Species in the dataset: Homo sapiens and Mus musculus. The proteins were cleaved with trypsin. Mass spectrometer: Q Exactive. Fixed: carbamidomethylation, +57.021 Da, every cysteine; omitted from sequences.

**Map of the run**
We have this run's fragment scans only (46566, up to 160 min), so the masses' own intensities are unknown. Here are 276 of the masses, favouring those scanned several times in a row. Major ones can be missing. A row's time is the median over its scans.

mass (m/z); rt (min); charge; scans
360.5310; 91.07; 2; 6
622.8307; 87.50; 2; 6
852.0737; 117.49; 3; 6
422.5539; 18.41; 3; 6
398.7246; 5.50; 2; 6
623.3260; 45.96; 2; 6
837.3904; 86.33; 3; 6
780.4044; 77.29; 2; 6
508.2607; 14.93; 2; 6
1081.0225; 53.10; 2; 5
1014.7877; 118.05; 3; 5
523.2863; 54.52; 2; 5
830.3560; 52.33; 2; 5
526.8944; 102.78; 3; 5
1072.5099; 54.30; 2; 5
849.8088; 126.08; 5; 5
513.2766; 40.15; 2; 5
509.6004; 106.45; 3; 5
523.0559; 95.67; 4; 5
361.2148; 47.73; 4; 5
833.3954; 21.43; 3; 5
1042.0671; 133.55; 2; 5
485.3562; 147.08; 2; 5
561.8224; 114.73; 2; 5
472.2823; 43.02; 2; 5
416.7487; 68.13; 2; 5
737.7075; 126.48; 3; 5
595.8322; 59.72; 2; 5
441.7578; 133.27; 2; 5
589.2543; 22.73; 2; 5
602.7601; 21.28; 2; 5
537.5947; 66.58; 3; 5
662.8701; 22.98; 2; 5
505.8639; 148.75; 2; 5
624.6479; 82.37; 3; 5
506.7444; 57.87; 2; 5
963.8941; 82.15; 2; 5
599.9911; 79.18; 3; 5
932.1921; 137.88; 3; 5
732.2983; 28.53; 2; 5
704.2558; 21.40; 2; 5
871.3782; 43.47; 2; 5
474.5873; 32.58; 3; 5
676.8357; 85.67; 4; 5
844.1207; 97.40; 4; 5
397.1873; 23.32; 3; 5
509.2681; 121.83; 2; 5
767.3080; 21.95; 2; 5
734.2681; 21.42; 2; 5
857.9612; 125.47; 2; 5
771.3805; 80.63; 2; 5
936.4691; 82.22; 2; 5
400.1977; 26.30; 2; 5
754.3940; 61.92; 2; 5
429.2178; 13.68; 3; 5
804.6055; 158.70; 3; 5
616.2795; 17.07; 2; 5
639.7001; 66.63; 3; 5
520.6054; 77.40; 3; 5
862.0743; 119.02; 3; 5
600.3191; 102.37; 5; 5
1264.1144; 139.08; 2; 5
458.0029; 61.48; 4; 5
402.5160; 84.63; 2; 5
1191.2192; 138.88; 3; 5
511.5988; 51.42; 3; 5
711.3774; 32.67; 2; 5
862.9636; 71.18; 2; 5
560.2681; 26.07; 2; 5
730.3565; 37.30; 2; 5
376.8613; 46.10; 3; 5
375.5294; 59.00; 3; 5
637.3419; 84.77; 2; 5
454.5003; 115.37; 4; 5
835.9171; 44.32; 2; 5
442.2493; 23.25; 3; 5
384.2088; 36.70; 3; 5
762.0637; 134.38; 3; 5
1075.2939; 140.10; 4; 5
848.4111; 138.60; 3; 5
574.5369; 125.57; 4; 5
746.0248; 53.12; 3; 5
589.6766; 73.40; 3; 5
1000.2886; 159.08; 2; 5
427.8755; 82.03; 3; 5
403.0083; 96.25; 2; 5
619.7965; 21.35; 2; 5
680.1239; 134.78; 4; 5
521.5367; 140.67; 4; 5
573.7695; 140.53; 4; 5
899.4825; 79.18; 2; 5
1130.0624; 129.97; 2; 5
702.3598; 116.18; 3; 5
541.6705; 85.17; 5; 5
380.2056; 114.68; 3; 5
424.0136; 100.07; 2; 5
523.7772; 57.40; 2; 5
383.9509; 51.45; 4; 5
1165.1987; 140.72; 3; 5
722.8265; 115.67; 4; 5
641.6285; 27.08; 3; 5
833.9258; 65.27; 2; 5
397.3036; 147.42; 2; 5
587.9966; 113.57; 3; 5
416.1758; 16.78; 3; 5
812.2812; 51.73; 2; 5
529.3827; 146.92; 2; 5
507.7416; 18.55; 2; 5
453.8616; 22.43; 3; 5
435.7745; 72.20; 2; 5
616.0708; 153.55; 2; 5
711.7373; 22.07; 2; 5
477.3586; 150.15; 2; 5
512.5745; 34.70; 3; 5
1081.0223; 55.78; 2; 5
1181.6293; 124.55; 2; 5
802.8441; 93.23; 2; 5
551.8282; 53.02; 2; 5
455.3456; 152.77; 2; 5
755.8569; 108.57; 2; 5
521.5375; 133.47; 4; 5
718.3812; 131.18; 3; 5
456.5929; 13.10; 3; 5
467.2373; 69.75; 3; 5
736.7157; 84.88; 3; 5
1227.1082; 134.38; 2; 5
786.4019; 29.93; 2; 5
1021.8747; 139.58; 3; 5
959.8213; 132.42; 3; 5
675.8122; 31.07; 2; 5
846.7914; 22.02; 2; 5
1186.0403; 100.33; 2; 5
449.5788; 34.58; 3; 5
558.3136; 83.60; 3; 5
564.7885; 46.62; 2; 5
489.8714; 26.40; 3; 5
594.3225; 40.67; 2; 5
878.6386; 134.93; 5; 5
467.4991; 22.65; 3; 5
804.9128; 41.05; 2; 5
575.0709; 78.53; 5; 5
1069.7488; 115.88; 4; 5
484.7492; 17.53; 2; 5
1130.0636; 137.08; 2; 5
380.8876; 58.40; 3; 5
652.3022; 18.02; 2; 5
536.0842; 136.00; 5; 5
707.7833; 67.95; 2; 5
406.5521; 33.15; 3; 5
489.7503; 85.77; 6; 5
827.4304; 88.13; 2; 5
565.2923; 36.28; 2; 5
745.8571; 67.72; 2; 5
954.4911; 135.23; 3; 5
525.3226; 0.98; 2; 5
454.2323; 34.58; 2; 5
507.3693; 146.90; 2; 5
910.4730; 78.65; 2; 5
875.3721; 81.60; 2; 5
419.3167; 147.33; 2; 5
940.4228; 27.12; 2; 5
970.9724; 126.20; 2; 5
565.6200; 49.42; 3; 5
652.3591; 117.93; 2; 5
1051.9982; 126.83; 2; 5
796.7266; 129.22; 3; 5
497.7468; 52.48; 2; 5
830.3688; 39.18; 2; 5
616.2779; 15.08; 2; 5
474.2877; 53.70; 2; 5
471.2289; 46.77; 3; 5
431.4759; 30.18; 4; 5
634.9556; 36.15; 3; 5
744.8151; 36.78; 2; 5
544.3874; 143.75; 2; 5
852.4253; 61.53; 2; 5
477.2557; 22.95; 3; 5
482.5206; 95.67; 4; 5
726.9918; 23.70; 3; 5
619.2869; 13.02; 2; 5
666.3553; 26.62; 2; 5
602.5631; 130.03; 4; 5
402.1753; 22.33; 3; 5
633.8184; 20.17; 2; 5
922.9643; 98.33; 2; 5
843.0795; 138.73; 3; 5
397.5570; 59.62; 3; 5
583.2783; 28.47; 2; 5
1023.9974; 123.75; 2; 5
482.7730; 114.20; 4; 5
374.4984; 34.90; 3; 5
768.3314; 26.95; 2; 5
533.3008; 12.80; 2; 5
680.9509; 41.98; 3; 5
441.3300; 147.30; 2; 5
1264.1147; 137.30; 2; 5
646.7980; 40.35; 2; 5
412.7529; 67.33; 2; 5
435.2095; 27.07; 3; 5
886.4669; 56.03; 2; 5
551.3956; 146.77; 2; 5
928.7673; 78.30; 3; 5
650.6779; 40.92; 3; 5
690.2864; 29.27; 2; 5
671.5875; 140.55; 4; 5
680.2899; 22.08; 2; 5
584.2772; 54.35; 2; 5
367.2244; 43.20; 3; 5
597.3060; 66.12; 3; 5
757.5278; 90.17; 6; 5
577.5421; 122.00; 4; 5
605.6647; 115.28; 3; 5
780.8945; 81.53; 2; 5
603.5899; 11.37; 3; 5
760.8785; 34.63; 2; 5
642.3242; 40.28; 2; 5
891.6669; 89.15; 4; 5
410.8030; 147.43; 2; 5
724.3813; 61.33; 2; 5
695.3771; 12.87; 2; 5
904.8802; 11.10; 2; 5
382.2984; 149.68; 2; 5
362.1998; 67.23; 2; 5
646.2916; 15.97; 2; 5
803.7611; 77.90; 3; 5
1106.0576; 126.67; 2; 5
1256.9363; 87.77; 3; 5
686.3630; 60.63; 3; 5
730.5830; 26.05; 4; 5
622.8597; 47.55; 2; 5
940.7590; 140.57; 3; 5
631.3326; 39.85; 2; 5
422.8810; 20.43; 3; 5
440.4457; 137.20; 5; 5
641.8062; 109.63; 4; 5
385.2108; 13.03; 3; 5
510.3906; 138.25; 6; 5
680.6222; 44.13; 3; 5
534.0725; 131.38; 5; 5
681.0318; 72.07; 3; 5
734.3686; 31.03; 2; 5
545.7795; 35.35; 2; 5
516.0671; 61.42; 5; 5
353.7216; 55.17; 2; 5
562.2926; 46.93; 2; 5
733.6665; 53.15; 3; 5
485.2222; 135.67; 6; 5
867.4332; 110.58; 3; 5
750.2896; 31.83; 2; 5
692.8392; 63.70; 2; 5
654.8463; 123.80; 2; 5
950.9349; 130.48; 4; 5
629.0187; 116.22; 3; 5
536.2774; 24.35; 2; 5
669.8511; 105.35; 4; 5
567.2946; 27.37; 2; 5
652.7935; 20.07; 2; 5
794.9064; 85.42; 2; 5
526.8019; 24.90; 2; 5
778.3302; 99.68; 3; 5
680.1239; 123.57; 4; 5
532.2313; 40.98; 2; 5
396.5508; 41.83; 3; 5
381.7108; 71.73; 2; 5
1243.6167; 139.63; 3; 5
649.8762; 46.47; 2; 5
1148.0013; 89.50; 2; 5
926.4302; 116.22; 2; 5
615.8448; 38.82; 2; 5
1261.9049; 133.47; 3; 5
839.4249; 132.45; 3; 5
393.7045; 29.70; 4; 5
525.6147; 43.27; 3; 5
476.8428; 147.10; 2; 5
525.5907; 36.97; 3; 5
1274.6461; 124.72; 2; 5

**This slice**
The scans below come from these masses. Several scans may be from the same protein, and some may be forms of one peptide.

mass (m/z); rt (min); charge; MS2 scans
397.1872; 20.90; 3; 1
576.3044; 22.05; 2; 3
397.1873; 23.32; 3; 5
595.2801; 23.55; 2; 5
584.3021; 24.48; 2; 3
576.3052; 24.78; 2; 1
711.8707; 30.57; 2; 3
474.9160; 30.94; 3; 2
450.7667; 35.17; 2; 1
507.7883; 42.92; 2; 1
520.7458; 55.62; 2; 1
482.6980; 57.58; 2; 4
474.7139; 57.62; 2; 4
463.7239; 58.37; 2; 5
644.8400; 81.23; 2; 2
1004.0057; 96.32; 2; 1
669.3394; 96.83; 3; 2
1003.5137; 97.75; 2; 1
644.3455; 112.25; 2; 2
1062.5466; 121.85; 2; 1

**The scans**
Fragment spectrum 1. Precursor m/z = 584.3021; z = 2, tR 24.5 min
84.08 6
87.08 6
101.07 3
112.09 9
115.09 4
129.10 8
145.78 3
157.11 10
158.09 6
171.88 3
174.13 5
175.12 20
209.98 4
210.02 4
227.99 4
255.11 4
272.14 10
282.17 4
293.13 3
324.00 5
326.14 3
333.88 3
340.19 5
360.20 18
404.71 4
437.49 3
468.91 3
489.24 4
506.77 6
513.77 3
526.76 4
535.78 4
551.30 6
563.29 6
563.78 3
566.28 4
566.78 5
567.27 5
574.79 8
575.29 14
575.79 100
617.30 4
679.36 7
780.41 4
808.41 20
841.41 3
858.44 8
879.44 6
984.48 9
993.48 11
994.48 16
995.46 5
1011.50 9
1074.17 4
Possible sequences: {"RH(+15.99)QLQEANR": "probable"}
What each peak is:
84.08 6 ?
87.08 6 ?
101.07 3 immonium Q
112.09 9 immonium R-NH3
115.09 4 ?
129.10 8 ?
145.78 3 ?
157.11 10 y1-H2O+
158.09 6 y1-NH3+
171.88 3 ?
174.13 5 ?
175.12 20 y1+
209.98 4 ?
210.02 4 ?
227.99 4 ?
255.11 4 ?
272.14 10 y2-NH3+
282.17 4 a2+
293.13 3 b2-NH3+
324.00 5 ?
326.14 3 ?
333.88 3 ?
340.19 5 b5++
360.20 18 y3+
404.71 4 b6++
437.49 3 ?
468.91 3 ?
489.24 4 y4+
506.77 6 ?
513.77 3 ?
526.76 4 ?
535.78 4 ?
551.30 6 b4+
563.29 6 ?
563.78 3 ?
566.28 4 ?
566.78 5 ?
567.27 5 ?
574.79 8 ?
575.29 14 precursor-H2O++
575.79 100 precursor-NH3++
617.30 4 y5+
679.36 7 b5+
780.41 4 a6+
808.41 20 b6+
841.41 3 y7-NH3+
858.44 8 y7+
879.44 6 b7+
984.48 9 ?
993.48 11 b8+
994.48 16 ?
995.46 5 ?
1011.50 9 y8+
1074.17 4 ?

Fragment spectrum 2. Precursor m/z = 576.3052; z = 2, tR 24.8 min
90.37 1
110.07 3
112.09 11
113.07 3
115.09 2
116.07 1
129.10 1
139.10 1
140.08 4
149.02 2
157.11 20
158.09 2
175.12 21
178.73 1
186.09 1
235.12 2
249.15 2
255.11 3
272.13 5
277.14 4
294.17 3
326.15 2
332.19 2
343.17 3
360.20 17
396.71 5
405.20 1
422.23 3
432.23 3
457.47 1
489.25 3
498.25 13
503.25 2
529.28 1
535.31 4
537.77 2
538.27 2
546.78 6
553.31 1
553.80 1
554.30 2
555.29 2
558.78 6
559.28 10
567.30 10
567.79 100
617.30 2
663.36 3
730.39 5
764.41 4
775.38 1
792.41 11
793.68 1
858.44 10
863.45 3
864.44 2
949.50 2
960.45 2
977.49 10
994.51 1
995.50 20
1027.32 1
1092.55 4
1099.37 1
Against scan 1, this peptide measures about 15.99 Da lighter. Recurring here: scan 1's y1+, y3+, y4+, y5+ and y7+. Shifted by that mass, divided by the ion's charge: that scan's b4+ to 535.31, b5+ to 663.36, b5++ to 332.19, b6+ to 792.41, b6++ to 396.71.
Possible sequences: {"RHQLQEANR": "secure"}
What each peak is:
90.37 1 ?
110.07 3 immonium H
112.09 11 immonium R-NH3
113.07 3 ?
115.09 2 ?
116.07 1 ?
129.10 1 ?
139.10 1 ?
140.08 4 ?
149.02 2 ?
157.11 20 y1-H2O+
158.09 2 y1-NH3+
175.12 21 y1+
178.73 1 ?
186.09 1 AN internal
235.12 2 ?
249.15 2 ?
255.11 3 ?
272.13 5 y2-NH3+
277.14 4 b2-NH3+
294.17 3 b2+
326.15 2 ?
332.19 2 b5++
343.17 3 y3-NH3+
360.20 17 y3+
396.71 5 b6++
405.20 1 b3-NH3+
422.23 3 b3+
432.23 3 b7++
457.47 1 ?
489.25 3 y4+
498.25 13 y8++
503.25 2 ?
529.28 1 ?
535.31 4 b4+
537.77 2 ?
538.27 2 ?
546.78 6 ?
553.31 1 ?
553.80 1 ?
554.30 2 ?
555.29 2 ?
558.78 6 ?
559.28 10 ?
567.30 10 precursor-H2O++
567.79 100 precursor-NH3++
617.30 2 y5+
663.36 3 b5+
730.39 5 y6+
764.41 4 a6+
775.38 1 b6-NH3+
792.41 11 b6+
793.68 1 ?
858.44 10 y7+
863.45 3 b7+
864.44 2 ?
949.50 2 a8+
960.45 2 b8-NH3+
977.49 10 b8+
994.51 1 ?
995.50 20 y8+
1027.32 1 ?
1092.55 4 ?
1099.37 1 ?

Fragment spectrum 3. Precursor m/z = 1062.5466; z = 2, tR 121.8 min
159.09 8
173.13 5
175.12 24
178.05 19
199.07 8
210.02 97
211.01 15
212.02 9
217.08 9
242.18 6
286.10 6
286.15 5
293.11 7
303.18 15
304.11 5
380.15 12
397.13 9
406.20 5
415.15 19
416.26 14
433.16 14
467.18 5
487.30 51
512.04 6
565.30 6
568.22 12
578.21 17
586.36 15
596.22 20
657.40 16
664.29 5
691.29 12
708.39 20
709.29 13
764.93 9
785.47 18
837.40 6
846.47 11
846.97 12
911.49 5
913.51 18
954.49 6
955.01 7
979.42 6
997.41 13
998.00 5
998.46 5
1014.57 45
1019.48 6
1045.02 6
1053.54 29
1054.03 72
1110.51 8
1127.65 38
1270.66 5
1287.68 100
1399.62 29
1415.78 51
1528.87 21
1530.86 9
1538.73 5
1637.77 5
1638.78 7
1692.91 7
Possible sequences: {"ESSEYLKCLTQQAVALQR": "secure"}
What each peak is:
159.09 8 ?
173.13 5 ?
175.12 24 y1+
178.05 19 ?
199.07 8 b2-H2O+
210.02 97 ?
211.01 15 ?
212.02 9 ?
217.08 9 b2+
242.18 6 LK internal
286.10 6 b3-H2O+
286.15 5 y2-NH3+
293.11 7 EY internal
303.18 15 y2+
304.11 5 b3+
380.15 12 SEY internal
397.13 9 ?
406.20 5 EYL internal
415.15 19 b4-H2O+
416.26 14 y3+
433.16 14 b4+
467.18 5 SSEY internal
487.30 51 y4+
512.04 6 ?
565.30 6 ?
568.22 12 a5+
578.21 17 b5-H2O+
586.36 15 y5+
596.22 20 b5+
657.40 16 y6+
664.29 5 ?
691.29 12 b6-H2O+
708.39 20 y12++
709.29 13 b6+
764.93 9 y13++
785.47 18 y7+
837.40 6 b7+
846.47 11 y14++
846.97 12 y14++ M+1
911.49 5 ?
913.51 18 y8+
954.49 6 y16++
955.01 7 ?
979.42 6 b8-H2O+
997.41 13 b8+
998.00 5 ?
998.46 5 ?
1014.57 45 y9+
1019.48 6 ?
1045.02 6 ?
1053.54 29 precursor-H2O++
1054.03 72 precursor-NH3++
1110.51 8 b9+
1127.65 38 y10+
1270.66 5 y11-NH3+
1287.68 100 y11+
1399.62 29 ?
1415.78 51 y12+
1528.87 21 y13+
1530.86 9 ?
1538.73 5 b13+
1637.77 5 b14+
1638.78 7 b14+ M+1
1692.91 7 ?

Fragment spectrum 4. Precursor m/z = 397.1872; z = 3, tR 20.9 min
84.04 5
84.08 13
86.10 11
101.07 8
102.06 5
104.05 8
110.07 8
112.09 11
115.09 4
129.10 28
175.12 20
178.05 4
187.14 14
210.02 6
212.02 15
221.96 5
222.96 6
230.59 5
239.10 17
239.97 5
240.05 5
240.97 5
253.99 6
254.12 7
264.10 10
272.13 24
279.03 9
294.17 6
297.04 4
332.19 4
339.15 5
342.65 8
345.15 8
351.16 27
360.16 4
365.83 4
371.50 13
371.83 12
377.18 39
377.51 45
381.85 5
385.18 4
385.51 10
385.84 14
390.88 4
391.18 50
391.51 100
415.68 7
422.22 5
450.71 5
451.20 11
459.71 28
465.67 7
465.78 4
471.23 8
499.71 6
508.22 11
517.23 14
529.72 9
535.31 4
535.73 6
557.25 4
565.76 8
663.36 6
Relative to scan 2, this peptide measures about 37.94 Da heavier. The peaks in common include that scan's b2+, b3+, b4+, b5+, b5++ and y1+. Moved by the same mass, divided by the ion's charge: scan 2's b6++ to 415.68, b7++ to 451.20, y8++ to 517.23.
Possible sequences: {"RHQLQEANR with a calcium ion in place of two protons (+37.947 Da) (unlocalised)": "probable"}
What each peak is:
84.04 5 immonium Q-NH3
84.08 13 ?
86.10 11 immonium L/I
101.07 8 immonium Q
102.06 5 ?
104.05 8 ?
110.07 8 immonium H
112.09 11 immonium R-NH3
115.09 4 ?
129.10 28 ?
175.12 20 y1+
178.05 4 ?
187.14 14 ?
210.02 6 ?
212.02 15 ?
221.96 5 ?
222.96 6 ?
230.59 5 ?
239.10 17 ?
239.97 5 ?
240.05 5 ?
240.97 5 ?
253.99 6 ?
254.12 7 ?
264.10 10 y4++
272.13 24 y2-NH3+
279.03 9 ?
294.17 6 b2+
297.04 4 ?
332.19 4 b5++
339.15 5 ?
342.65 8 ?
345.15 8 y8+++
351.16 27 ?
360.16 4 ?
365.83 4 ?
371.50 13 ?
371.83 12 ?
377.18 39 ?
377.51 45 ?
381.85 5 ?
385.18 4 ?
385.51 10 ?
385.84 14 ?
390.88 4 ?
391.18 50 precursor-H2O+++
391.51 100 precursor-NH3+++
415.68 7 b6++
422.22 5 b3+
450.71 5 ?
451.20 11 b7++
459.71 28 ?
465.67 7 ?
465.78 4 ?
471.23 8 ?
499.71 6 b8-NH3++
508.22 11 b8++
517.23 14 y8++
529.72 9 ?
535.31 4 b4+
535.73 6 ?
557.25 4 ?
565.76 8 ?
663.36 6 b5+

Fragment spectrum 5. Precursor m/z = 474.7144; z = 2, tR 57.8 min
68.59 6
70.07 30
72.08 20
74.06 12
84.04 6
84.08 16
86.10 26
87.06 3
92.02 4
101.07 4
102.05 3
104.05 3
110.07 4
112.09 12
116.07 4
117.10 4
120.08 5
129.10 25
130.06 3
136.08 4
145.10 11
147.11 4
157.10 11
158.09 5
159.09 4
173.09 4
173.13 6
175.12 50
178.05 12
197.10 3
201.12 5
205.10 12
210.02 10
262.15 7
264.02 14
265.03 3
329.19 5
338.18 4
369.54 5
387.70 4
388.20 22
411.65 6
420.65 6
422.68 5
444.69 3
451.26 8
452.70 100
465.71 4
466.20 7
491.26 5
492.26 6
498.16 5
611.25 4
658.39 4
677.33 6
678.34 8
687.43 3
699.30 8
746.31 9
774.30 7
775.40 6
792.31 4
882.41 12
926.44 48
Possible sequences: {"TMNEIYR and a sodium ion in place of a proton (+21.982 Da), position not fixed by the fragments": "probable"}
What each peak is:
68.59 6 ?
70.07 30 ?
72.08 20 ?
74.06 12 a1+
84.04 6 ?
84.08 16 ?
86.10 26 immonium L/I
87.06 3 immonium N
92.02 4 ?
101.07 4 ?
102.05 3 ?
104.05 3 immonium M
110.07 4 ?
112.09 12 immonium R-NH3
116.07 4 ?
117.10 4 ?
120.08 5 ?
129.10 25 ?
130.06 3 ?
136.08 4 immonium Y
145.10 11 ?
147.11 4 ?
157.10 11 ?
158.09 5 y1-NH3+
159.09 4 ?
173.09 4 ?
173.13 6 ?
175.12 50 y1+
178.05 12 ?
197.10 3 ?
201.12 5 ?
205.10 12 a2+
210.02 10 ?
262.15 7 ?
264.02 14 ?
265.03 3 ?
329.19 5 ?
338.18 4 y2+
369.54 5 ?
387.70 4 ?
388.20 22 ?
411.65 6 ?
420.65 6 ?
422.68 5 ?
444.69 3 ?
451.26 8 y3+
452.70 100 ?
465.71 4 precursor-H2O++
466.20 7 precursor-NH3++
491.26 5 ?
492.26 6 ?
498.16 5 b4+
611.25 4 b5+
658.39 4 ?
677.33 6 ?
678.34 8 ?
687.43 3 ?
699.30 8 y5-NH3+
746.31 9 a6+
774.30 7 b6+
775.40 6 ?
792.31 4 ?
882.41 12 ?
926.44 48 ?

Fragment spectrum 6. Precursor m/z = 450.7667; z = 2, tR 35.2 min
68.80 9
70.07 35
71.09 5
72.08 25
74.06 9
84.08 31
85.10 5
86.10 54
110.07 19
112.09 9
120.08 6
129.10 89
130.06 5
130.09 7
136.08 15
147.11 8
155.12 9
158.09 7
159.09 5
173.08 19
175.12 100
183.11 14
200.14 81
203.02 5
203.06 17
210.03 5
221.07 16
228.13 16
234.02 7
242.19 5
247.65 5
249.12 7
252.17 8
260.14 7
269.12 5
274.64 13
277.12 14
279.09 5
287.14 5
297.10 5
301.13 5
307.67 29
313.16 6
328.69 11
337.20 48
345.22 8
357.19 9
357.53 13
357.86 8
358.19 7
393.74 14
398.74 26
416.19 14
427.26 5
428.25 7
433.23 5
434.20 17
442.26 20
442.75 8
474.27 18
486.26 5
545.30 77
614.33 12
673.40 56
Possible sequences: {"NLKAEVAR": "secure"}
What each peak is:
68.80 9 ?
70.07 35 ?
71.09 5 ?
72.08 25 immonium V
74.06 9 ?
84.08 31 immonium K-NH3
85.10 5 ?
86.10 54 immonium L/I
110.07 19 ?
112.09 9 immonium R-NH3
120.08 6 ?
129.10 89 ?
130.06 5 ?
130.09 7 ?
136.08 15 ?
147.11 8 ?
155.12 9 ?
158.09 7 y1-NH3+
159.09 5 ?
173.08 19 ?
175.12 100 y1+
183.11 14 ?
200.14 81 a2+
203.02 5 ?
203.06 17 ?
210.03 5 ?
221.07 16 ?
228.13 16 b2+
234.02 7 ?
242.19 5 LK internal
247.65 5 ?
249.12 7 ?
252.17 8 ?
260.14 7 ?
269.12 5 ?
274.64 13 ?
277.12 14 ?
279.09 5 ?
287.14 5 ?
297.10 5 ?
301.13 5 ?
307.67 29 ?
313.16 6 ?
328.69 11 y6-NH3++
337.20 48 y6++
345.22 8 y3+
357.19 9 ?
357.53 13 ?
357.86 8 ?
358.19 7 ?
393.74 14 y7++
398.74 26 ?
416.19 14 ?
427.26 5 b4+
428.25 7 ?
433.23 5 ?
434.20 17 ?
442.26 20 ?
442.75 8 ?
474.27 18 y4+
486.26 5 ?
545.30 77 y5+
614.33 12 ?
673.40 56 y6+

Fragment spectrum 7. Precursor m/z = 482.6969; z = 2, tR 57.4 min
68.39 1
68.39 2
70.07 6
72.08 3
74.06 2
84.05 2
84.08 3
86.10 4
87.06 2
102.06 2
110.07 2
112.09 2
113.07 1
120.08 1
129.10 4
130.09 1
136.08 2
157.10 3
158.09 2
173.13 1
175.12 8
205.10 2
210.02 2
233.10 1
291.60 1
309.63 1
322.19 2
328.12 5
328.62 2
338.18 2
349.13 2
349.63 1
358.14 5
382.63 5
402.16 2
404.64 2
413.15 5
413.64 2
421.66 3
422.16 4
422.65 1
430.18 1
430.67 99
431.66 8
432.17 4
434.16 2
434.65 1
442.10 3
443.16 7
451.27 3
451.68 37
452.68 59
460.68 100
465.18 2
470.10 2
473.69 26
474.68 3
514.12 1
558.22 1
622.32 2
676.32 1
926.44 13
Possible sequences: {"TMNEIYR with a calcium ion in place of two protons (+37.947 Da) (unlocalised)": "uncertain"}
What each peak is:
68.39 1 ?
68.39 2 ?
70.07 6 ?
72.08 3 ?
74.06 2 a1+
84.05 2 ?
84.08 3 ?
86.10 4 immonium L/I
87.06 2 immonium N
102.06 2 ?
110.07 2 ?
112.09 2 immonium R-NH3
113.07 1 ?
120.08 1 ?
129.10 4 ?
130.09 1 ?
136.08 2 immonium Y
157.10 3 ?
158.09 2 y1-NH3+
173.13 1 ?
175.12 8 y1+
205.10 2 a2+
210.02 2 ?
233.10 1 b2+
291.60 1 ?
309.63 1 y4++
322.19 2 ?
328.12 5 ?
328.62 2 ?
338.18 2 y2+
349.13 2 ?
349.63 1 ?
358.14 5 y5-NH3++
382.63 5 ?
402.16 2 ?
404.64 2 ?
413.15 5 ?
413.64 2 ?
421.66 3 ?
422.16 4 ?
422.65 1 ?
430.18 1 ?
430.67 99 ?
431.66 8 ?
432.17 4 y6++
434.16 2 ?
434.65 1 ?
442.10 3 ?
443.16 7 ?
451.27 3 y3+
451.68 37 ?
452.68 59 ?
460.68 100 ?
465.18 2 ?
470.10 2 ?
473.69 26 precursor-H2O++
474.68 3 ?
514.12 1 b4+
558.22 1 ?
622.32 2 ?
676.32 1 ?
926.44 13 ?

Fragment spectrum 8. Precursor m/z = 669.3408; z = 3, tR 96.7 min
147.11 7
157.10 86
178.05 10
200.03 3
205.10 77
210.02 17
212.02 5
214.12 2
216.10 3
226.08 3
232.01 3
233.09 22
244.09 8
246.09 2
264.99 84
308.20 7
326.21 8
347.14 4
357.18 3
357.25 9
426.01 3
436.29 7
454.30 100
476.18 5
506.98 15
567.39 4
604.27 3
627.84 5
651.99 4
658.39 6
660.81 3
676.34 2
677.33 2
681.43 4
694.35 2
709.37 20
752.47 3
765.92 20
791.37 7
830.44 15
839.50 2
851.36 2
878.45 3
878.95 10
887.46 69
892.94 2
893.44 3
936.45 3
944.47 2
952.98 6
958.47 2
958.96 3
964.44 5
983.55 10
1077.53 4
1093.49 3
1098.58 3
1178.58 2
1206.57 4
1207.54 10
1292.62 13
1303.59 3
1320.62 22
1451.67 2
Possible sequences: {"TMNEIYRN(+0.98)GSSANIPPLK": "secure"}
What each peak is:
147.11 7 y1+
157.10 86 ?
178.05 10 ?
200.03 3 ?
205.10 77 a2+
210.02 17 ?
212.02 5 ?
214.12 2 ?
216.10 3 NE-CO internal
226.08 3 NE-H2O internal
232.01 3 ?
233.09 22 b2+
244.09 8 NE internal
246.09 2 MN internal
264.99 84 ?
308.20 7 IPP internal
326.21 8 ?
347.14 4 b3+
357.18 3 NEI internal
357.25 9 y3+
426.01 3 ?
436.29 7 y4-H2O+
454.30 100 y4+
476.18 5 b4+
506.98 15 ?
567.39 4 y5+
604.27 3 ?
627.84 5 y12++
651.99 4 ?
658.39 6 ?
660.81 3 ?
676.34 2 ?
677.33 2 ?
681.43 4 y6+
694.35 2 ?
709.37 20 y13++
752.47 3 y7+
765.92 20 y14++
791.37 7 ?
830.44 15 y15++
839.50 2 y8+
851.36 2 ?
878.45 3 y16-H2O++
878.95 10 y16-NH3++
887.46 69 y16++
892.94 2 ?
893.44 3 ?
936.45 3 ?
944.47 2 y17-NH3++
952.98 6 y17++
958.47 2 ?
958.96 3 ?
964.44 5 ?
983.55 10 y10+
1077.53 4 ?
1093.49 3 ?
1098.58 3 y11+
1178.58 2 ?
1206.57 4 ?
1207.54 10 ?
1292.62 13 ?
1303.59 3 ?
1320.62 22 ?
1451.67 2 ?

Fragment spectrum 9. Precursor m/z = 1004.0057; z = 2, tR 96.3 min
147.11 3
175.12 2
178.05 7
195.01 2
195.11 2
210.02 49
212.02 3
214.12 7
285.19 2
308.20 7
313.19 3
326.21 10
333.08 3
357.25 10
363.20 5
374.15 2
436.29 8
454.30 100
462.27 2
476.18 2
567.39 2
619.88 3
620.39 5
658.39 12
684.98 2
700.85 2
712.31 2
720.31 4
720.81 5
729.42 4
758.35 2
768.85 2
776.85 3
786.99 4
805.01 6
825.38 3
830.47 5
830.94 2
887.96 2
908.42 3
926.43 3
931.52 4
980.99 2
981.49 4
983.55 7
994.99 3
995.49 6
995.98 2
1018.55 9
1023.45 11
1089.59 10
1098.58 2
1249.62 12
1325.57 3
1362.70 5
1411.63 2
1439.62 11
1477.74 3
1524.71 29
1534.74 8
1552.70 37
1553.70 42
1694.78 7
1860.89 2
Possible sequences: {"TMNEIYRN(+0.98)GSSANIPPLK isolated at M+1": "uncertain"}
What each peak is:
147.11 3 y1+
175.12 2 ?
178.05 7 ?
195.01 2 ?
195.11 2 ?
210.02 49 ?
212.02 3 ?
214.12 7 ?
285.19 2 ?
308.20 7 IPP internal
313.19 3 ?
326.21 10 ?
333.08 3 ?
357.25 10 y3+
363.20 5 ?
374.15 2 ?
436.29 8 y4-H2O+
454.30 100 y4+
462.27 2 ?
476.18 2 b4+
567.39 2 y5+
619.88 3 ?
620.39 5 ?
658.39 12 ?
684.98 2 ?
700.85 2 ?
712.31 2 ?
720.31 4 b13++
720.81 5 b13++ M+1
729.42 4 ?
758.35 2 ?
768.85 2 ?
776.85 3 b14++
786.99 4 ?
805.01 6 ?
825.38 3 b15++
830.47 5 ?
830.94 2 ?
887.96 2 ?
908.42 3 b7+
926.43 3 ?
931.52 4 ?
980.99 2 ?
981.49 4 ?
983.55 7 y10+
994.99 3 precursor-NH3++
995.49 6 precursor-NH3++ M+1
995.98 2 ?
1018.55 9 ?
1023.45 11 b8+
1089.59 10 ?
1098.58 2 y11+
1249.62 12 ?
1325.57 3 b12+
1362.70 5 ?
1411.63 2 a13+
1439.62 11 b13+
1477.74 3 ?
1524.71 29 a14+
1534.74 8 ?
1552.70 37 b14+
1553.70 42 b14+ M+1
1694.78 7 ?
1860.89 2 ?

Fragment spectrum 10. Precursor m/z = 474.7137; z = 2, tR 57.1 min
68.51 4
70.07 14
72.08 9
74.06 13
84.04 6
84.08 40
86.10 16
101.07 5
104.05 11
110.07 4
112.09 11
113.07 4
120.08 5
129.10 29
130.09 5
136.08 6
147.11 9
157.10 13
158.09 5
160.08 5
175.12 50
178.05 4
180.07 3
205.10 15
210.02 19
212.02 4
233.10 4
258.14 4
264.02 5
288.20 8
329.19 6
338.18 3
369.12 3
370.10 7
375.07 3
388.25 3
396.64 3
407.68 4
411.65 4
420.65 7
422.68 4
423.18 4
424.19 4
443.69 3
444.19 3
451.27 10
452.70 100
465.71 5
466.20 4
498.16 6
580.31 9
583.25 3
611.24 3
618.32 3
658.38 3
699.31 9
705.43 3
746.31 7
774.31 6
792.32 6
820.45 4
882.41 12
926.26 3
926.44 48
The same neutral mass and time as scan 5, whose b4+, b5+, b6+, y2+ and y3+ recur. So this is probably the same peptide, though this scan can't settle it alone.
Possible sequences: none found

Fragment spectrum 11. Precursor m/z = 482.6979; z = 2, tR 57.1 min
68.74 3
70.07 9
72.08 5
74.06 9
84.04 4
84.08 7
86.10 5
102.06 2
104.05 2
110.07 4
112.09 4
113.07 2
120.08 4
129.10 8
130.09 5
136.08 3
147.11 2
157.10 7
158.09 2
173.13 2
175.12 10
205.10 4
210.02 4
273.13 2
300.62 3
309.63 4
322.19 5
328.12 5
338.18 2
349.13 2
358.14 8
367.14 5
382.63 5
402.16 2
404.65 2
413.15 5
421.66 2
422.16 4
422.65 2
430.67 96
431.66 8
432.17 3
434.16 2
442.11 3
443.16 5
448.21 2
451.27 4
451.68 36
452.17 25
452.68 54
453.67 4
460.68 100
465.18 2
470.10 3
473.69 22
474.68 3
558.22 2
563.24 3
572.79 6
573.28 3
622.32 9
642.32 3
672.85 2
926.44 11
Possible sequences: {"TMNEIYR, carrying a calcium ion in place of two protons (+37.947 Da) at an undetermined site": "uncertain"}
What each peak is:
68.74 3 ?
70.07 9 ?
72.08 5 ?
74.06 9 a1+
84.04 4 ?
84.08 7 ?
86.10 5 immonium L/I
102.06 2 ?
104.05 2 immonium M
110.07 4 ?
112.09 4 immonium R-NH3
113.07 2 ?
120.08 4 ?
129.10 8 ?
130.09 5 ?
136.08 3 immonium Y
147.11 2 ?
157.10 7 ?
158.09 2 y1-NH3+
173.13 2 ?
175.12 10 y1+
205.10 4 a2+
210.02 4 ?
273.13 2 ?
300.62 3 y4-H2O++
309.63 4 y4++
322.19 5 ?
328.12 5 ?
338.18 2 y2+
349.13 2 ?
358.14 8 y5-NH3++
367.14 5 ?
382.63 5 ?
402.16 2 ?
404.65 2 ?
413.15 5 ?
421.66 2 ?
422.16 4 ?
422.65 2 ?
430.67 96 ?
431.66 8 ?
432.17 3 y6++
434.16 2 ?
442.11 3 ?
443.16 5 ?
448.21 2 ?
451.27 4 y3+
451.68 36 ?
452.17 25 ?
452.68 54 ?
453.67 4 ?
460.68 100 ?
465.18 2 ?
470.10 3 ?
473.69 22 precursor-H2O++
474.68 3 ?
558.22 2 ?
563.24 3 ?
572.79 6 ?
573.28 3 ?
622.32 9 ?
642.32 3 ?
672.85 2 ?
926.44 11 ?

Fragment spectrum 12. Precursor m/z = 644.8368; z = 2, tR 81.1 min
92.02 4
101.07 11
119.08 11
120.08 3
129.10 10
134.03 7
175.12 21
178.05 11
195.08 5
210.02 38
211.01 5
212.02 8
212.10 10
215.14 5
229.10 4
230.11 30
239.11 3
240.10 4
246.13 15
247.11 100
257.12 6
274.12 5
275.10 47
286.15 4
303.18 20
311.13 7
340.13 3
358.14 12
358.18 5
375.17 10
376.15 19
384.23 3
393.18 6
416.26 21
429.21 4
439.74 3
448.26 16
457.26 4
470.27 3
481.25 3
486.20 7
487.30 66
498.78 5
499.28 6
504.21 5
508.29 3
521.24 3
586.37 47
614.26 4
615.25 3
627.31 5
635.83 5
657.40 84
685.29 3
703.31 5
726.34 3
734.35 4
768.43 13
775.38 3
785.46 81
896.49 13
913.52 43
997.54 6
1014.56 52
Possible sequences: unknown

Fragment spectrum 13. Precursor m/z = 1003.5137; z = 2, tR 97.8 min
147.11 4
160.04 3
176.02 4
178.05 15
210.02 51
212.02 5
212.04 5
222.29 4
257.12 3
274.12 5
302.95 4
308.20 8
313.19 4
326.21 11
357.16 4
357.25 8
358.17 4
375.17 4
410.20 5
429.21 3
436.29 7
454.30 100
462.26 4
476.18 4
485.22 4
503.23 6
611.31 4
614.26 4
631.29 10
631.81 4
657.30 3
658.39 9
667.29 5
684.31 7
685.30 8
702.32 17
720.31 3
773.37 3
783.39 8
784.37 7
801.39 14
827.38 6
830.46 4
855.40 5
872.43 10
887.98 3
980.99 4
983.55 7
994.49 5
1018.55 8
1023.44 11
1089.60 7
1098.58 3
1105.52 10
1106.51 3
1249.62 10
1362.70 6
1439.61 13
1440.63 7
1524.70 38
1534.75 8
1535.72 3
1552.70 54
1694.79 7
Possible sequences: {"TMNEIYRN(+0.98)GSSANIPPLK": "outside chance"}
What each peak is:
147.11 4 y1+
160.04 3 ?
176.02 4 ?
178.05 15 ?
210.02 51 ?
212.02 5 ?
212.04 5 ?
222.29 4 ?
257.12 3 ?
274.12 5 ?
302.95 4 ?
308.20 8 IPP internal
313.19 4 ?
326.21 11 ?
357.16 4 ?
357.25 8 y3+
358.17 4 ?
375.17 4 ?
410.20 5 ?
429.21 3 ?
436.29 7 y4-H2O+
454.30 100 y4+
462.26 4 ?
476.18 4 b4+
485.22 4 ?
503.23 6 ?
611.31 4 ?
614.26 4 ?
631.29 10 ?
631.81 4 ?
657.30 3 ?
658.39 9 ?
667.29 5 ?
684.31 7 ?
685.30 8 ?
702.32 17 ?
720.31 3 b13++
773.37 3 ?
783.39 8 ?
784.37 7 ?
801.39 14 ?
827.38 6 ?
830.46 4 ?
855.40 5 ?
872.43 10 ?
887.98 3 ?
980.99 4 ?
983.55 7 y10+
994.49 5 precursor-H2O++
1018.55 8 ?
1023.44 11 b8+
1089.60 7 ?
1098.58 3 y11+
1105.52 10 ?
1106.51 3 ?
1249.62 10 ?
1362.70 6 ?
1439.61 13 b13+
1440.63 7 ?
1524.70 38 a14+
1534.75 8 ?
1535.72 3 ?
1552.70 54 b14+
1694.79 7 ?

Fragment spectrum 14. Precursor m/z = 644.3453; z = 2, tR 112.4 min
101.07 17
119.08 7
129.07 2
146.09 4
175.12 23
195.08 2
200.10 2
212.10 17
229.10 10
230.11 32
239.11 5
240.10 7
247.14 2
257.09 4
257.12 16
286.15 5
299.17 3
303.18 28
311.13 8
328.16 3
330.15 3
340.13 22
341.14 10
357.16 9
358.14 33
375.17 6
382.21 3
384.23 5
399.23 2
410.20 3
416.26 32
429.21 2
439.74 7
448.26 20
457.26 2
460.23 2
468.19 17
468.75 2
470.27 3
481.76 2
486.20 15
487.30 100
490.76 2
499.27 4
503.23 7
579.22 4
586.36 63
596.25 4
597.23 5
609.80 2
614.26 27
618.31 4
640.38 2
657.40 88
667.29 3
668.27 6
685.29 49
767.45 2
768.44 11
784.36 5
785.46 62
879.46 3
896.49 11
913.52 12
Against scan 3, this peptide measures about 836.40 Da lighter. The peaks in common include scan 3's y1+, y2+, y3+, y4+, y5+, y6+, y7+ and y8+.
Possible sequences: {"CLTQQAVALQR": "secure"}
What each peak is:
101.07 17 immonium Q
119.08 7 ?
129.07 2 ?
146.09 4 ?
175.12 23 y1+
195.08 2 ?
200.10 2 QA internal
212.10 17 TQ-H2O internal
229.10 10 ?
230.11 32 TQ internal
239.11 5 ?
240.10 7 ?
247.14 2 ?
257.09 4 ?
257.12 16 QQ internal
286.15 5 y2-NH3+
299.17 3 QAV internal
303.18 28 y2+
311.13 8 ?
328.16 3 QQA internal
330.15 3 ?
340.13 22 ?
341.14 10 ?
357.16 9 b3-H2O+
358.14 33 ?
375.17 6 b3+
382.21 3 ?
384.23 5 ?
399.23 2 y3-NH3+
410.20 3 ?
416.26 32 y3+
429.21 2 TQQA internal
439.74 7 ?
448.26 20 ?
457.26 2 y8++
460.23 2 ?
468.19 17 ?
468.75 2 ?
470.27 3 y4-NH3+
481.76 2 ?
486.20 15 b4-NH3+
487.30 100 y4+
490.76 2 ?
499.27 4 y9-NH3++
503.23 7 b4+
579.22 4 ?
586.36 63 y5+
596.25 4 ?
597.23 5 ?
609.80 2 ?
614.26 27 b5-NH3+
618.31 4 ?
640.38 2 y6-NH3+
657.40 88 y6+
667.29 3 ?
668.27 6 ?
685.29 49 b6-NH3+
767.45 2 ?
768.44 11 y7-NH3+
784.36 5 b7-NH3+
785.46 62 y7+
879.46 3 ?
896.49 11 y8-NH3+
913.52 12 y8+

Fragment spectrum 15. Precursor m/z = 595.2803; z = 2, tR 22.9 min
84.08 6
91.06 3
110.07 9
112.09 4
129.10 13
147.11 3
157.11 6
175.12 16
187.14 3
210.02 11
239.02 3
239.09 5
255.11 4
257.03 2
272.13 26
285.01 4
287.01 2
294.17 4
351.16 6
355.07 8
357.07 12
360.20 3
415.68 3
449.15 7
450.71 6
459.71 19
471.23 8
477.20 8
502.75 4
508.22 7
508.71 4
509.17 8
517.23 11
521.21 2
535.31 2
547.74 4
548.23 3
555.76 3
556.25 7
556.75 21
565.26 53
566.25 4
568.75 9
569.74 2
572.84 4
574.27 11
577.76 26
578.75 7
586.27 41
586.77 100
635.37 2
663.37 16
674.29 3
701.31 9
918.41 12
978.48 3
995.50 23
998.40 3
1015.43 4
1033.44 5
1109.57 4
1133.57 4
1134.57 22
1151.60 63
The same neutral mass as scan 4, at another charge, but 2 min later. The peaks in common include scan 4's b2+, b4+, b5+, b6++, b8++, y1+ and y8++.
Possible sequences: {"RHQLQEANR and a calcium ion in place of two protons (+37.947 Da), position not fixed by the fragments": "probable"}
What each peak is:
84.08 6 ?
91.06 3 ?
110.07 9 immonium H
112.09 4 immonium R-NH3
129.10 13 ?
147.11 3 ?
157.11 6 y1-H2O+
175.12 16 y1+
187.14 3 ?
210.02 11 ?
239.02 3 ?
239.09 5 ?
255.11 4 ?
257.03 2 ?
272.13 26 y2-NH3+
285.01 4 ?
287.01 2 ?
294.17 4 b2+
351.16 6 ?
355.07 8 ?
357.07 12 ?
360.20 3 y3+
415.68 3 b6++
449.15 7 ?
450.71 6 ?
459.71 19 ?
471.23 8 ?
477.20 8 ?
502.75 4 ?
508.22 7 b8++
508.71 4 y8-NH3++
509.17 8 y4-H2O+
517.23 11 y8++
521.21 2 ?
535.31 2 b4+
547.74 4 ?
548.23 3 ?
555.76 3 ?
556.25 7 ?
556.75 21 ?
565.26 53 ?
566.25 4 ?
568.75 9 ?
569.74 2 ?
572.84 4 ?
574.27 11 ?
577.76 26 ?
578.75 7 ?
586.27 41 precursor-H2O++
586.77 100 precursor-NH3++
635.37 2 a5+
663.37 16 b5+
674.29 3 ?
701.31 9 ?
918.41 12 ?
978.48 3 ?
995.50 23 ?
998.40 3 b8-NH3+
1015.43 4 b8+
1033.44 5 y8+
1109.57 4 ?
1133.57 4 ?
1134.57 22 ?
1151.60 63 ?

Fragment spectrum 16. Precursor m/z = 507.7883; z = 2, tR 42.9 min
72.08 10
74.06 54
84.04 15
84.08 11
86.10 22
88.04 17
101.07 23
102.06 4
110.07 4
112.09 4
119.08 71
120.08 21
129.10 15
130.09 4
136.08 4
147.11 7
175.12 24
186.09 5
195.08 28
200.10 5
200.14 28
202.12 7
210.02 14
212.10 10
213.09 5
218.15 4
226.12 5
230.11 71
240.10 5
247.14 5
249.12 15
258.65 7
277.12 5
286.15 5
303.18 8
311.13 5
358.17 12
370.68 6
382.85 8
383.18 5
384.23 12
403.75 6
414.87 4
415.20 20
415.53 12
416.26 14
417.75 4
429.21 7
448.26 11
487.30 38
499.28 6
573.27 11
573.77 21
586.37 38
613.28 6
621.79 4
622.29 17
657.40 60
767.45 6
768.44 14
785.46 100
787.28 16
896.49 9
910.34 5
Compared with scan 14, the neutral mass is about 273.11 Da lighter. Shared peaks include that scan's y1+, y2+, y3+, y4+, y5+, y6+ and y7+. Moved by the same mass: that scan's b4+ to 230.11 (b2+ here).
Possible sequences: {"TQQAVALQR": "secure"}
What each peak is:
72.08 10 immonium V
74.06 54 a1+
84.04 15 immonium Q-NH3
84.08 11 ?
86.10 22 immonium L/I
88.04 17 ?
101.07 23 immonium Q
102.06 4 ?
110.07 4 ?
112.09 4 immonium R-NH3
119.08 71 ?
120.08 21 ?
129.10 15 ?
130.09 4 ?
136.08 4 ?
147.11 7 ?
175.12 24 y1+
186.09 5 ?
195.08 28 ?
200.10 5 QA internal
200.14 28 ?
202.12 7 a2+
210.02 14 ?
212.10 10 b2-H2O+
213.09 5 b2-NH3+
218.15 4 ?
226.12 5 ?
230.11 71 b2+
240.10 5 ?
247.14 5 ?
249.12 15 ?
258.65 7 ?
277.12 5 ?
286.15 5 y2-NH3+
303.18 8 y2+
311.13 5 ?
358.17 12 b3+
370.68 6 ?
382.85 8 ?
383.18 5 ?
384.23 12 ?
403.75 6 ?
414.87 4 ?
415.20 20 ?
415.53 12 ?
416.26 14 y3+
417.75 4 ?
429.21 7 b4+
448.26 11 ?
487.30 38 y4+
499.28 6 ?
573.27 11 ?
573.77 21 ?
586.37 38 y5+
613.28 6 ?
621.79 4 ?
622.29 17 ?
657.40 60 y6+
767.45 6 ?
768.44 14 y7-NH3+
785.46 100 y7+
787.28 16 ?
896.49 9 y8-NH3+
910.34 5 ?

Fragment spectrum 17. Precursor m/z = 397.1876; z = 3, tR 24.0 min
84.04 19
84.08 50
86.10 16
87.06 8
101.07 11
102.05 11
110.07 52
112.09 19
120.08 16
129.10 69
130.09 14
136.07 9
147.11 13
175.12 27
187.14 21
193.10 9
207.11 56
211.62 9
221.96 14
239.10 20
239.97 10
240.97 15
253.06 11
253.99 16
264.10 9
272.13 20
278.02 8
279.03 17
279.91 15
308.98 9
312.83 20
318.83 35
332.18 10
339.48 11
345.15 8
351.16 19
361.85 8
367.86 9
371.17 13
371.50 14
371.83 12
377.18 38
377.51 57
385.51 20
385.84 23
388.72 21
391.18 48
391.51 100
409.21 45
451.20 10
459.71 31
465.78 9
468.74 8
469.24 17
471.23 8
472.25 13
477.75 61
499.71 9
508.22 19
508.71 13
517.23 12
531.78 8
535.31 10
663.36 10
Possible sequences: {"RHQLQEANR plus a calcium ion in place of two protons (+37.947 Da), site not determined": "outside chance"}
What each peak is:
84.04 19 immonium Q-NH3
84.08 50 ?
86.10 16 immonium L/I
87.06 8 immonium N
101.07 11 immonium Q
102.05 11 ?
110.07 52 immonium H
112.09 19 immonium R-NH3
120.08 16 ?
129.10 69 ?
130.09 14 ?
136.07 9 ?
147.11 13 ?
175.12 27 y1+
187.14 21 ?
193.10 9 ?
207.11 56 ?
211.62 9 b3++
221.96 14 ?
239.10 20 ?
239.97 10 ?
240.97 15 ?
253.06 11 ?
253.99 16 ?
264.10 9 y4++
272.13 20 y2-NH3+
278.02 8 ?
279.03 17 ?
279.91 15 ?
308.98 9 ?
312.83 20 ?
318.83 35 ?
332.18 10 b5++
339.48 11 ?
345.15 8 y8+++
351.16 19 ?
361.85 8 ?
367.86 9 ?
371.17 13 ?
371.50 14 ?
371.83 12 ?
377.18 38 ?
377.51 57 ?
385.51 20 ?
385.84 23 ?
388.72 21 ?
391.18 48 precursor-H2O+++
391.51 100 precursor-NH3+++
409.21 45 ?
451.20 10 b7++
459.71 31 ?
465.78 9 ?
468.74 8 ?
469.24 17 ?
471.23 8 ?
472.25 13 ?
477.75 61 ?
499.71 9 b8-NH3++
508.22 19 b8++
508.71 13 y8-NH3++
517.23 12 y8++
531.78 8 ?
535.31 10 b4+
663.36 10 b5+

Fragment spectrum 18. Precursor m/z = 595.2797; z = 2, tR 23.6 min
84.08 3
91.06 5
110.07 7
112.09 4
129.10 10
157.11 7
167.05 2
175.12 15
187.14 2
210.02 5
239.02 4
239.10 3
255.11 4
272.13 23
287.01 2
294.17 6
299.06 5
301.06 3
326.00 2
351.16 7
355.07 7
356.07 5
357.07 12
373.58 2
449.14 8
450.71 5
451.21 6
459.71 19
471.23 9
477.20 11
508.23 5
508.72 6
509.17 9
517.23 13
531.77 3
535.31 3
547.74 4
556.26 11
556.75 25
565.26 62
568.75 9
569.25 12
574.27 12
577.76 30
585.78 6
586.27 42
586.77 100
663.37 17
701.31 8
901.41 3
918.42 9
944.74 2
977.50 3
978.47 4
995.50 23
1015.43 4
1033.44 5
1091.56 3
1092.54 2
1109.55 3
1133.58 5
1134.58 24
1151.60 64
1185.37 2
Same precursor as scan 15. Shared peaks include that scan's b2+, b4+, b5+, b8+, b8++, y1+, y8+ and y8++.
Possible sequences: {"RHQLQEANR plus a calcium ion in place of two protons (+37.947 Da), site not determined": "probable"}
What each peak is:
84.08 3 ?
91.06 5 ?
110.07 7 immonium H
112.09 4 immonium R-NH3
129.10 10 ?
157.11 7 y1-H2O+
167.05 2 ?
175.12 15 y1+
187.14 2 ?
210.02 5 ?
239.02 4 ?
239.10 3 ?
255.11 4 ?
272.13 23 y2-NH3+
287.01 2 ?
294.17 6 b2+
299.06 5 ?
301.06 3 ?
326.00 2 ?
351.16 7 ?
355.07 7 ?
356.07 5 ?
357.07 12 ?
373.58 2 ?
449.14 8 ?
450.71 5 ?
451.21 6 b7++
459.71 19 ?
471.23 9 ?
477.20 11 ?
508.23 5 b8++
508.72 6 y8-NH3++
509.17 9 y4-H2O+
517.23 13 y8++
531.77 3 ?
535.31 3 b4+
547.74 4 ?
556.26 11 ?
556.75 25 ?
565.26 62 ?
568.75 9 ?
569.25 12 ?
574.27 12 ?
577.76 30 ?
585.78 6 ?
586.27 42 precursor-H2O++
586.77 100 precursor-NH3++
663.37 17 b5+
701.31 8 ?
901.41 3 b7+
918.42 9 ?
944.74 2 ?
977.50 3 ?
978.47 4 ?
995.50 23 ?
1015.43 4 b8+
1033.44 5 y8+
1091.56 3 ?
1092.54 2 ?
1109.55 3 ?
1133.58 5 ?
1134.58 24 ?
1151.60 64 ?
1185.37 2 ?

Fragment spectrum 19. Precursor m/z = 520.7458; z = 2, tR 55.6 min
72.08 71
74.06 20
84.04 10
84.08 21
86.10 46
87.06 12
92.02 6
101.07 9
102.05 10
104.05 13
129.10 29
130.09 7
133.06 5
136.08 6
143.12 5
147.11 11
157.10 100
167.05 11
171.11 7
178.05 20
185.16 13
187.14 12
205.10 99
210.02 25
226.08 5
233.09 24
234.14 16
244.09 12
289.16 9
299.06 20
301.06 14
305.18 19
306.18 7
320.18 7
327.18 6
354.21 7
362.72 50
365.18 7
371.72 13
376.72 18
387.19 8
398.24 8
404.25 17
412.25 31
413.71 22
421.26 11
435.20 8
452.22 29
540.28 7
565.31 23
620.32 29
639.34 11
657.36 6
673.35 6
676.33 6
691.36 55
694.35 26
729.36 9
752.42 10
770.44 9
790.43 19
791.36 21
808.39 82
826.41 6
Possible sequences: {"TMNEIYRN": "secure"}
What each peak is:
72.08 71 ?
74.06 20 a1+
84.04 10 immonium E-H2O
84.08 21 ?
86.10 46 immonium L/I
87.06 12 immonium N
92.02 6 ?
101.07 9 ?
102.05 10 immonium E
104.05 13 immonium M
129.10 29 ?
130.09 7 ?
133.06 5 y1+
136.08 6 immonium Y
143.12 5 ?
147.11 11 ?
157.10 100 ?
167.05 11 ?
171.11 7 ?
178.05 20 ?
185.16 13 ?
187.14 12 ?
205.10 99 a2+
210.02 25 ?
226.08 5 ?
233.09 24 b2+
234.14 16 ?
244.09 12 ?
289.16 9 y2+
299.06 20 ?
301.06 14 ?
305.18 19 ?
306.18 7 ?
320.18 7 ?
327.18 6 ?
354.21 7 ?
362.72 50 ?
365.18 7 ?
371.72 13 ?
376.72 18 ?
387.19 8 ?
398.24 8 ?
404.25 17 ?
412.25 31 ?
413.71 22 ?
421.26 11 ?
435.20 8 y3-NH3+
452.22 29 y3+
540.28 7 ?
565.31 23 y4+
620.32 29 ?
639.34 11 ?
657.36 6 ?
673.35 6 ?
676.33 6 y5-H2O+
691.36 55 ?
694.35 26 y5+
729.36 9 ?
752.42 10 ?
770.44 9 ?
790.43 19 ?
791.36 21 y6-NH3+
808.39 82 y6+
826.41 6 ?

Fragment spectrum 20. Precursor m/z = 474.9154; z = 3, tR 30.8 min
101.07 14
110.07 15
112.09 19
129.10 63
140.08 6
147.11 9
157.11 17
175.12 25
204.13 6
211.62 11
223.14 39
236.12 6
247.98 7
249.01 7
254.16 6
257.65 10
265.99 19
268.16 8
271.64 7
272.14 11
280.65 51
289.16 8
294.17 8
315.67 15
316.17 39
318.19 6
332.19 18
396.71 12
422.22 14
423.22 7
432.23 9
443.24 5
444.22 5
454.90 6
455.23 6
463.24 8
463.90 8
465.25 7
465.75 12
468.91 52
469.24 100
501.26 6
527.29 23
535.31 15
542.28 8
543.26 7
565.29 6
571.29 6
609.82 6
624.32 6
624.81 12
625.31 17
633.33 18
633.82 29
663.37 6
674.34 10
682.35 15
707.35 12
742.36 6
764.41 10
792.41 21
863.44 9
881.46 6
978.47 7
Relative to scan 2, the neutral mass is about 271.13 Da heavier. The peaks in common include that scan's b4+, b5+, b5++, b6+, b6++, b7+, b7++ and y1+. Moved by the same mass, divided by the ion's charge: that scan's y8++ to 633.82 (y10++ here).
Possible sequences: {"RHQLQEAN(+0.98)RNR": "probable"}
What each peak is:
101.07 14 immonium Q
110.07 15 immonium H
112.09 19 immonium R-NH3
129.10 63 ?
140.08 6 ?
147.11 9 ?
157.11 17 y1-H2O+
175.12 25 y1+
204.13 6 ?
211.62 11 b3++
223.14 39 y3++
236.12 6 ?
247.98 7 ?
249.01 7 ?
254.16 6 ?
257.65 10 ?
265.99 19 ?
268.16 8 b4++
271.64 7 ?
272.14 11 y2-NH3+
280.65 51 y4++
289.16 8 y2+
294.17 8 b2+
315.67 15 ?
316.17 39 y5++
318.19 6 ?
332.19 18 b5++
396.71 12 b6++
422.22 14 b3+
423.22 7 b7-H2O++
432.23 9 b7++
443.24 5 ?
444.22 5 ?
454.90 6 ?
455.23 6 ?
463.24 8 ?
463.90 8 ?
465.25 7 ?
465.75 12 ?
468.91 52 precursor-H2O+++
469.24 100 precursor-NH3+++
501.26 6 y8++
527.29 23 ?
535.31 15 b4+
542.28 8 y4-H2O+
543.26 7 y4-NH3+
565.29 6 y9++
571.29 6 ?
609.82 6 ?
624.32 6 ?
624.81 12 b10++
625.31 17 b10++ M+1
633.33 18 ?
633.82 29 y10++
663.37 6 b5+
674.34 10 ?
682.35 15 ?
707.35 12 ?
742.36 6 y6-H2O+
764.41 10 ?
792.41 21 b6+
863.44 9 b7+
881.46 6 ?
978.47 7 b8+

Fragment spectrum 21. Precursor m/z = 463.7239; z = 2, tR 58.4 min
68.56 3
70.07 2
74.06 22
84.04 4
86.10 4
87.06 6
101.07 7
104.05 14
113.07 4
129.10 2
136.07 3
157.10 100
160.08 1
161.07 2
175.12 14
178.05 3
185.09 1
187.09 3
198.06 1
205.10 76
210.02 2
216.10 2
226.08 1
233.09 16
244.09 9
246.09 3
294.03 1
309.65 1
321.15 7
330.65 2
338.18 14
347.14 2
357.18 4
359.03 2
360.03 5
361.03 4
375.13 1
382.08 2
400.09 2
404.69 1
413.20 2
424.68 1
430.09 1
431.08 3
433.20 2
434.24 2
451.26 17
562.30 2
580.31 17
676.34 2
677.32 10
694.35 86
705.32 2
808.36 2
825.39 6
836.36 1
Relative to scan 5, this peptide measures about 21.98 Da lighter. Recurring here: that scan's y1+, y2+ and y3+.
Possible sequences: {"TMNEIYR": "secure"}
What each peak is:
68.56 3 ?
70.07 2 ?
74.06 22 a1+
84.04 4 immonium E-H2O
86.10 4 immonium L/I
87.06 6 immonium N
101.07 7 ?
104.05 14 immonium M
113.07 4 ?
129.10 2 ?
136.07 3 immonium Y
157.10 100 ?
160.08 1 ?
161.07 2 ?
175.12 14 y1+
178.05 3 ?
185.09 1 ?
187.09 3 ?
198.06 1 ?
205.10 76 a2+
210.02 2 ?
216.10 2 NE-CO internal
226.08 1 NE-H2O internal
233.09 16 b2+
244.09 9 NE internal
246.09 3 MN internal
294.03 1 ?
309.65 1 ?
321.15 7 y2-NH3+
330.65 2 ?
338.18 14 y2+
347.14 2 b3+
357.18 4 NEI internal
359.03 2 ?
360.03 5 ?
361.03 4 ?
375.13 1 MNE internal
382.08 2 ?
400.09 2 ?
404.69 1 y6-NH3++
413.20 2 y6++
424.68 1 ?
430.09 1 ?
431.08 3 ?
433.20 2 ?
434.24 2 y3-NH3+
451.26 17 y3+
562.30 2 y4-H2O+
580.31 17 y4+
676.34 2 y5-H2O+
677.32 10 y5-NH3+
694.35 86 y5+
705.32 2 ?
808.36 2 y6-NH3+
825.39 6 y6+
836.36 1 ?

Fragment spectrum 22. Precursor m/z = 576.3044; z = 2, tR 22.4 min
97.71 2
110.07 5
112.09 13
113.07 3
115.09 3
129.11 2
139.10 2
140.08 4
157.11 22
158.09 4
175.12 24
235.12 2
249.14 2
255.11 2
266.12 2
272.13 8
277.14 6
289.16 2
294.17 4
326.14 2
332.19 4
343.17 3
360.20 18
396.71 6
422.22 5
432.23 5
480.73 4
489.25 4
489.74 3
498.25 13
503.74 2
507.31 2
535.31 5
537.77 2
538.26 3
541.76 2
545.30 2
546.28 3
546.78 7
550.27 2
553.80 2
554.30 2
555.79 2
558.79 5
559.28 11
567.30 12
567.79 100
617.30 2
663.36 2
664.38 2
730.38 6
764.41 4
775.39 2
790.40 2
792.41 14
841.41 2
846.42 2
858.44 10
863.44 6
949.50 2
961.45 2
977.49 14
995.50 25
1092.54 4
The same precursor as scan 2, but 2 min earlier. Shared peaks include scan 2's b8+, y1+, y3+, y5+, y6+, y7+, y8+ and y8++.
Possible sequences: {"RHQLQEANR": "secure"}
What each peak is:
97.71 2 ?
110.07 5 immonium H
112.09 13 immonium R-NH3
113.07 3 ?
115.09 3 ?
129.11 2 a1+
139.10 2 ?
140.08 4 ?
157.11 22 y1-H2O+
158.09 4 y1-NH3+
175.12 24 y1+
235.12 2 ?
249.14 2 ?
255.11 2 ?
266.12 2 HQ internal
272.13 8 y2-NH3+
277.14 6 b2-NH3+
289.16 2 y2+
294.17 4 b2+
326.14 2 ?
332.19 4 b5++
343.17 3 y3-NH3+
360.20 18 y3+
396.71 6 b6++
422.22 5 b3+
432.23 5 b7++
480.73 4 b8-NH3++
489.25 4 ?
489.74 3 y8-NH3++
498.25 13 y8++
503.74 2 ?
507.31 2 a4+
535.31 5 b4+
537.77 2 ?
538.26 3 ?
541.76 2 ?
545.30 2 ?
546.28 3 ?
546.78 7 ?
550.27 2 ?
553.80 2 ?
554.30 2 ?
555.79 2 ?
558.79 5 ?
559.28 11 ?
567.30 12 precursor-H2O++
567.79 100 precursor-NH3++
617.30 2 y5+
663.36 2 b5+
664.38 2 ?
730.38 6 y6+
764.41 4 a6+
775.39 2 b6-NH3+
790.40 2 ?
792.41 14 b6+
841.41 2 y7-NH3+
846.42 2 b7-NH3+
858.44 10 y7+
863.44 6 b7+
949.50 2 a8+
961.45 2 ?
977.49 14 b8+
995.50 25 y8+
1092.54 4 ?

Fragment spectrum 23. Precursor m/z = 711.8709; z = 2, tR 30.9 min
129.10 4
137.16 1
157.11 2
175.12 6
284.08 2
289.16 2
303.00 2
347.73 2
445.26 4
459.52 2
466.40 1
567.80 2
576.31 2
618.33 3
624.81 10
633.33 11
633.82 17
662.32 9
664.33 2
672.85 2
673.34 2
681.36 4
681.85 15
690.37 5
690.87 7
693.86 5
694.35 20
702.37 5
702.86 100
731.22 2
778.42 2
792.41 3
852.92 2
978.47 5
Same neutral mass as scan 20, in a different charge state and at about the same time. Shared peaks include scan 20's b6+, b8+, b10++, y1+, y2+ and y10++.
Possible sequences: {"RHQLQEAN(+0.98)RNR": "secure"}
What each peak is:
129.10 4 ?
137.16 1 ?
157.11 2 y1-H2O+
175.12 6 y1+
284.08 2 ?
289.16 2 y2+
303.00 2 ?
347.73 2 ?
445.26 4 y3+
459.52 2 ?
466.40 1 ?
567.80 2 b9++
576.31 2 ?
618.33 3 ?
624.81 10 b10++
633.33 11 ?
633.82 17 y10++
662.32 9 ?
664.33 2 ?
672.85 2 ?
673.34 2 ?
681.36 4 ?
681.85 15 ?
690.37 5 ?
690.87 7 ?
693.86 5 ?
694.35 20 ?
702.37 5 ?
702.86 100 precursor-H2O++
731.22 2 ?
778.42 2 ?
792.41 3 b6+
852.92 2 ?
978.47 5 b8+

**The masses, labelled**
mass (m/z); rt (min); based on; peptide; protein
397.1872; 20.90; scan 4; RHQLQEANR with a calcium ion in place of two protons (+37.947 Da) (unlocalised); Cluh
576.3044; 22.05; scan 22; RHQLQEANR; Cluh
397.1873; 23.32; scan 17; RHQLQEANR and a calcium ion in place of two protons (+37.947 Da), position not fixed by the fragments (only a guess); Cluh, if the peptide is right
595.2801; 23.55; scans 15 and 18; RHQLQEANR plus a calcium ion in place of two protons (+37.947 Da), site not determined; Cluh
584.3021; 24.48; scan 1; RH(+15.99)QLQEANR; Cluh
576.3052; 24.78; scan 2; RHQLQEANR; Cluh
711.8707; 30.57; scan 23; RHQLQEAN(+0.98)RNR; Cluh
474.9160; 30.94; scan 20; RHQLQEAN(+0.98)RNR; Cluh
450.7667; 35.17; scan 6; NLKAEVAR; Cluh
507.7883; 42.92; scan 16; TQQAVALQR; Cluh
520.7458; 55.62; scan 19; TMNEIYRN; Cluh
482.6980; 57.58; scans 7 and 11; TMNEIYR, carrying a calcium ion in place of two protons (+37.947 Da) at an undetermined site (only a guess); Cluh, if the peptide is right
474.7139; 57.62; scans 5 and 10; TMNEIYR + a sodium ion in place of a proton (+21.982 Da) (site open); Cluh
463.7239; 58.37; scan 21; TMNEIYR; Cluh
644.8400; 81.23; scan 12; unassigned; -
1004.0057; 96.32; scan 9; TMNEIYRN(+0.98)GSSANIPPLK isolated at M+1 (uncertain); Cluh, if the peptide is right
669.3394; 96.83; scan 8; TMNEIYRN(+0.98)GSSANIPPLK; Cluh
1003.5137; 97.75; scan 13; TMNEIYRN(+0.98)GSSANIPPLK (only a guess); Cluh, if the peptide is right
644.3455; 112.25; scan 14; CLTQQAVALQR; Cluh
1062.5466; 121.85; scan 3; ESSEYLKCLTQQAVALQR; Cluh

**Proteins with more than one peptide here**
- Scans 1, 2, 3, 4, 5, 6, 8, 14, 15, 16, 18, 19, 20, 21, 22 and 23: 9 peptides of Clustered mitochondria protein homolog (Cluh, Q5SW19, Mus musculus). These scans cover residues 1191-1226 and 1257-1275 of its 1315 residues. Scans 7, 9, 11, 13 and 17 may belong here too.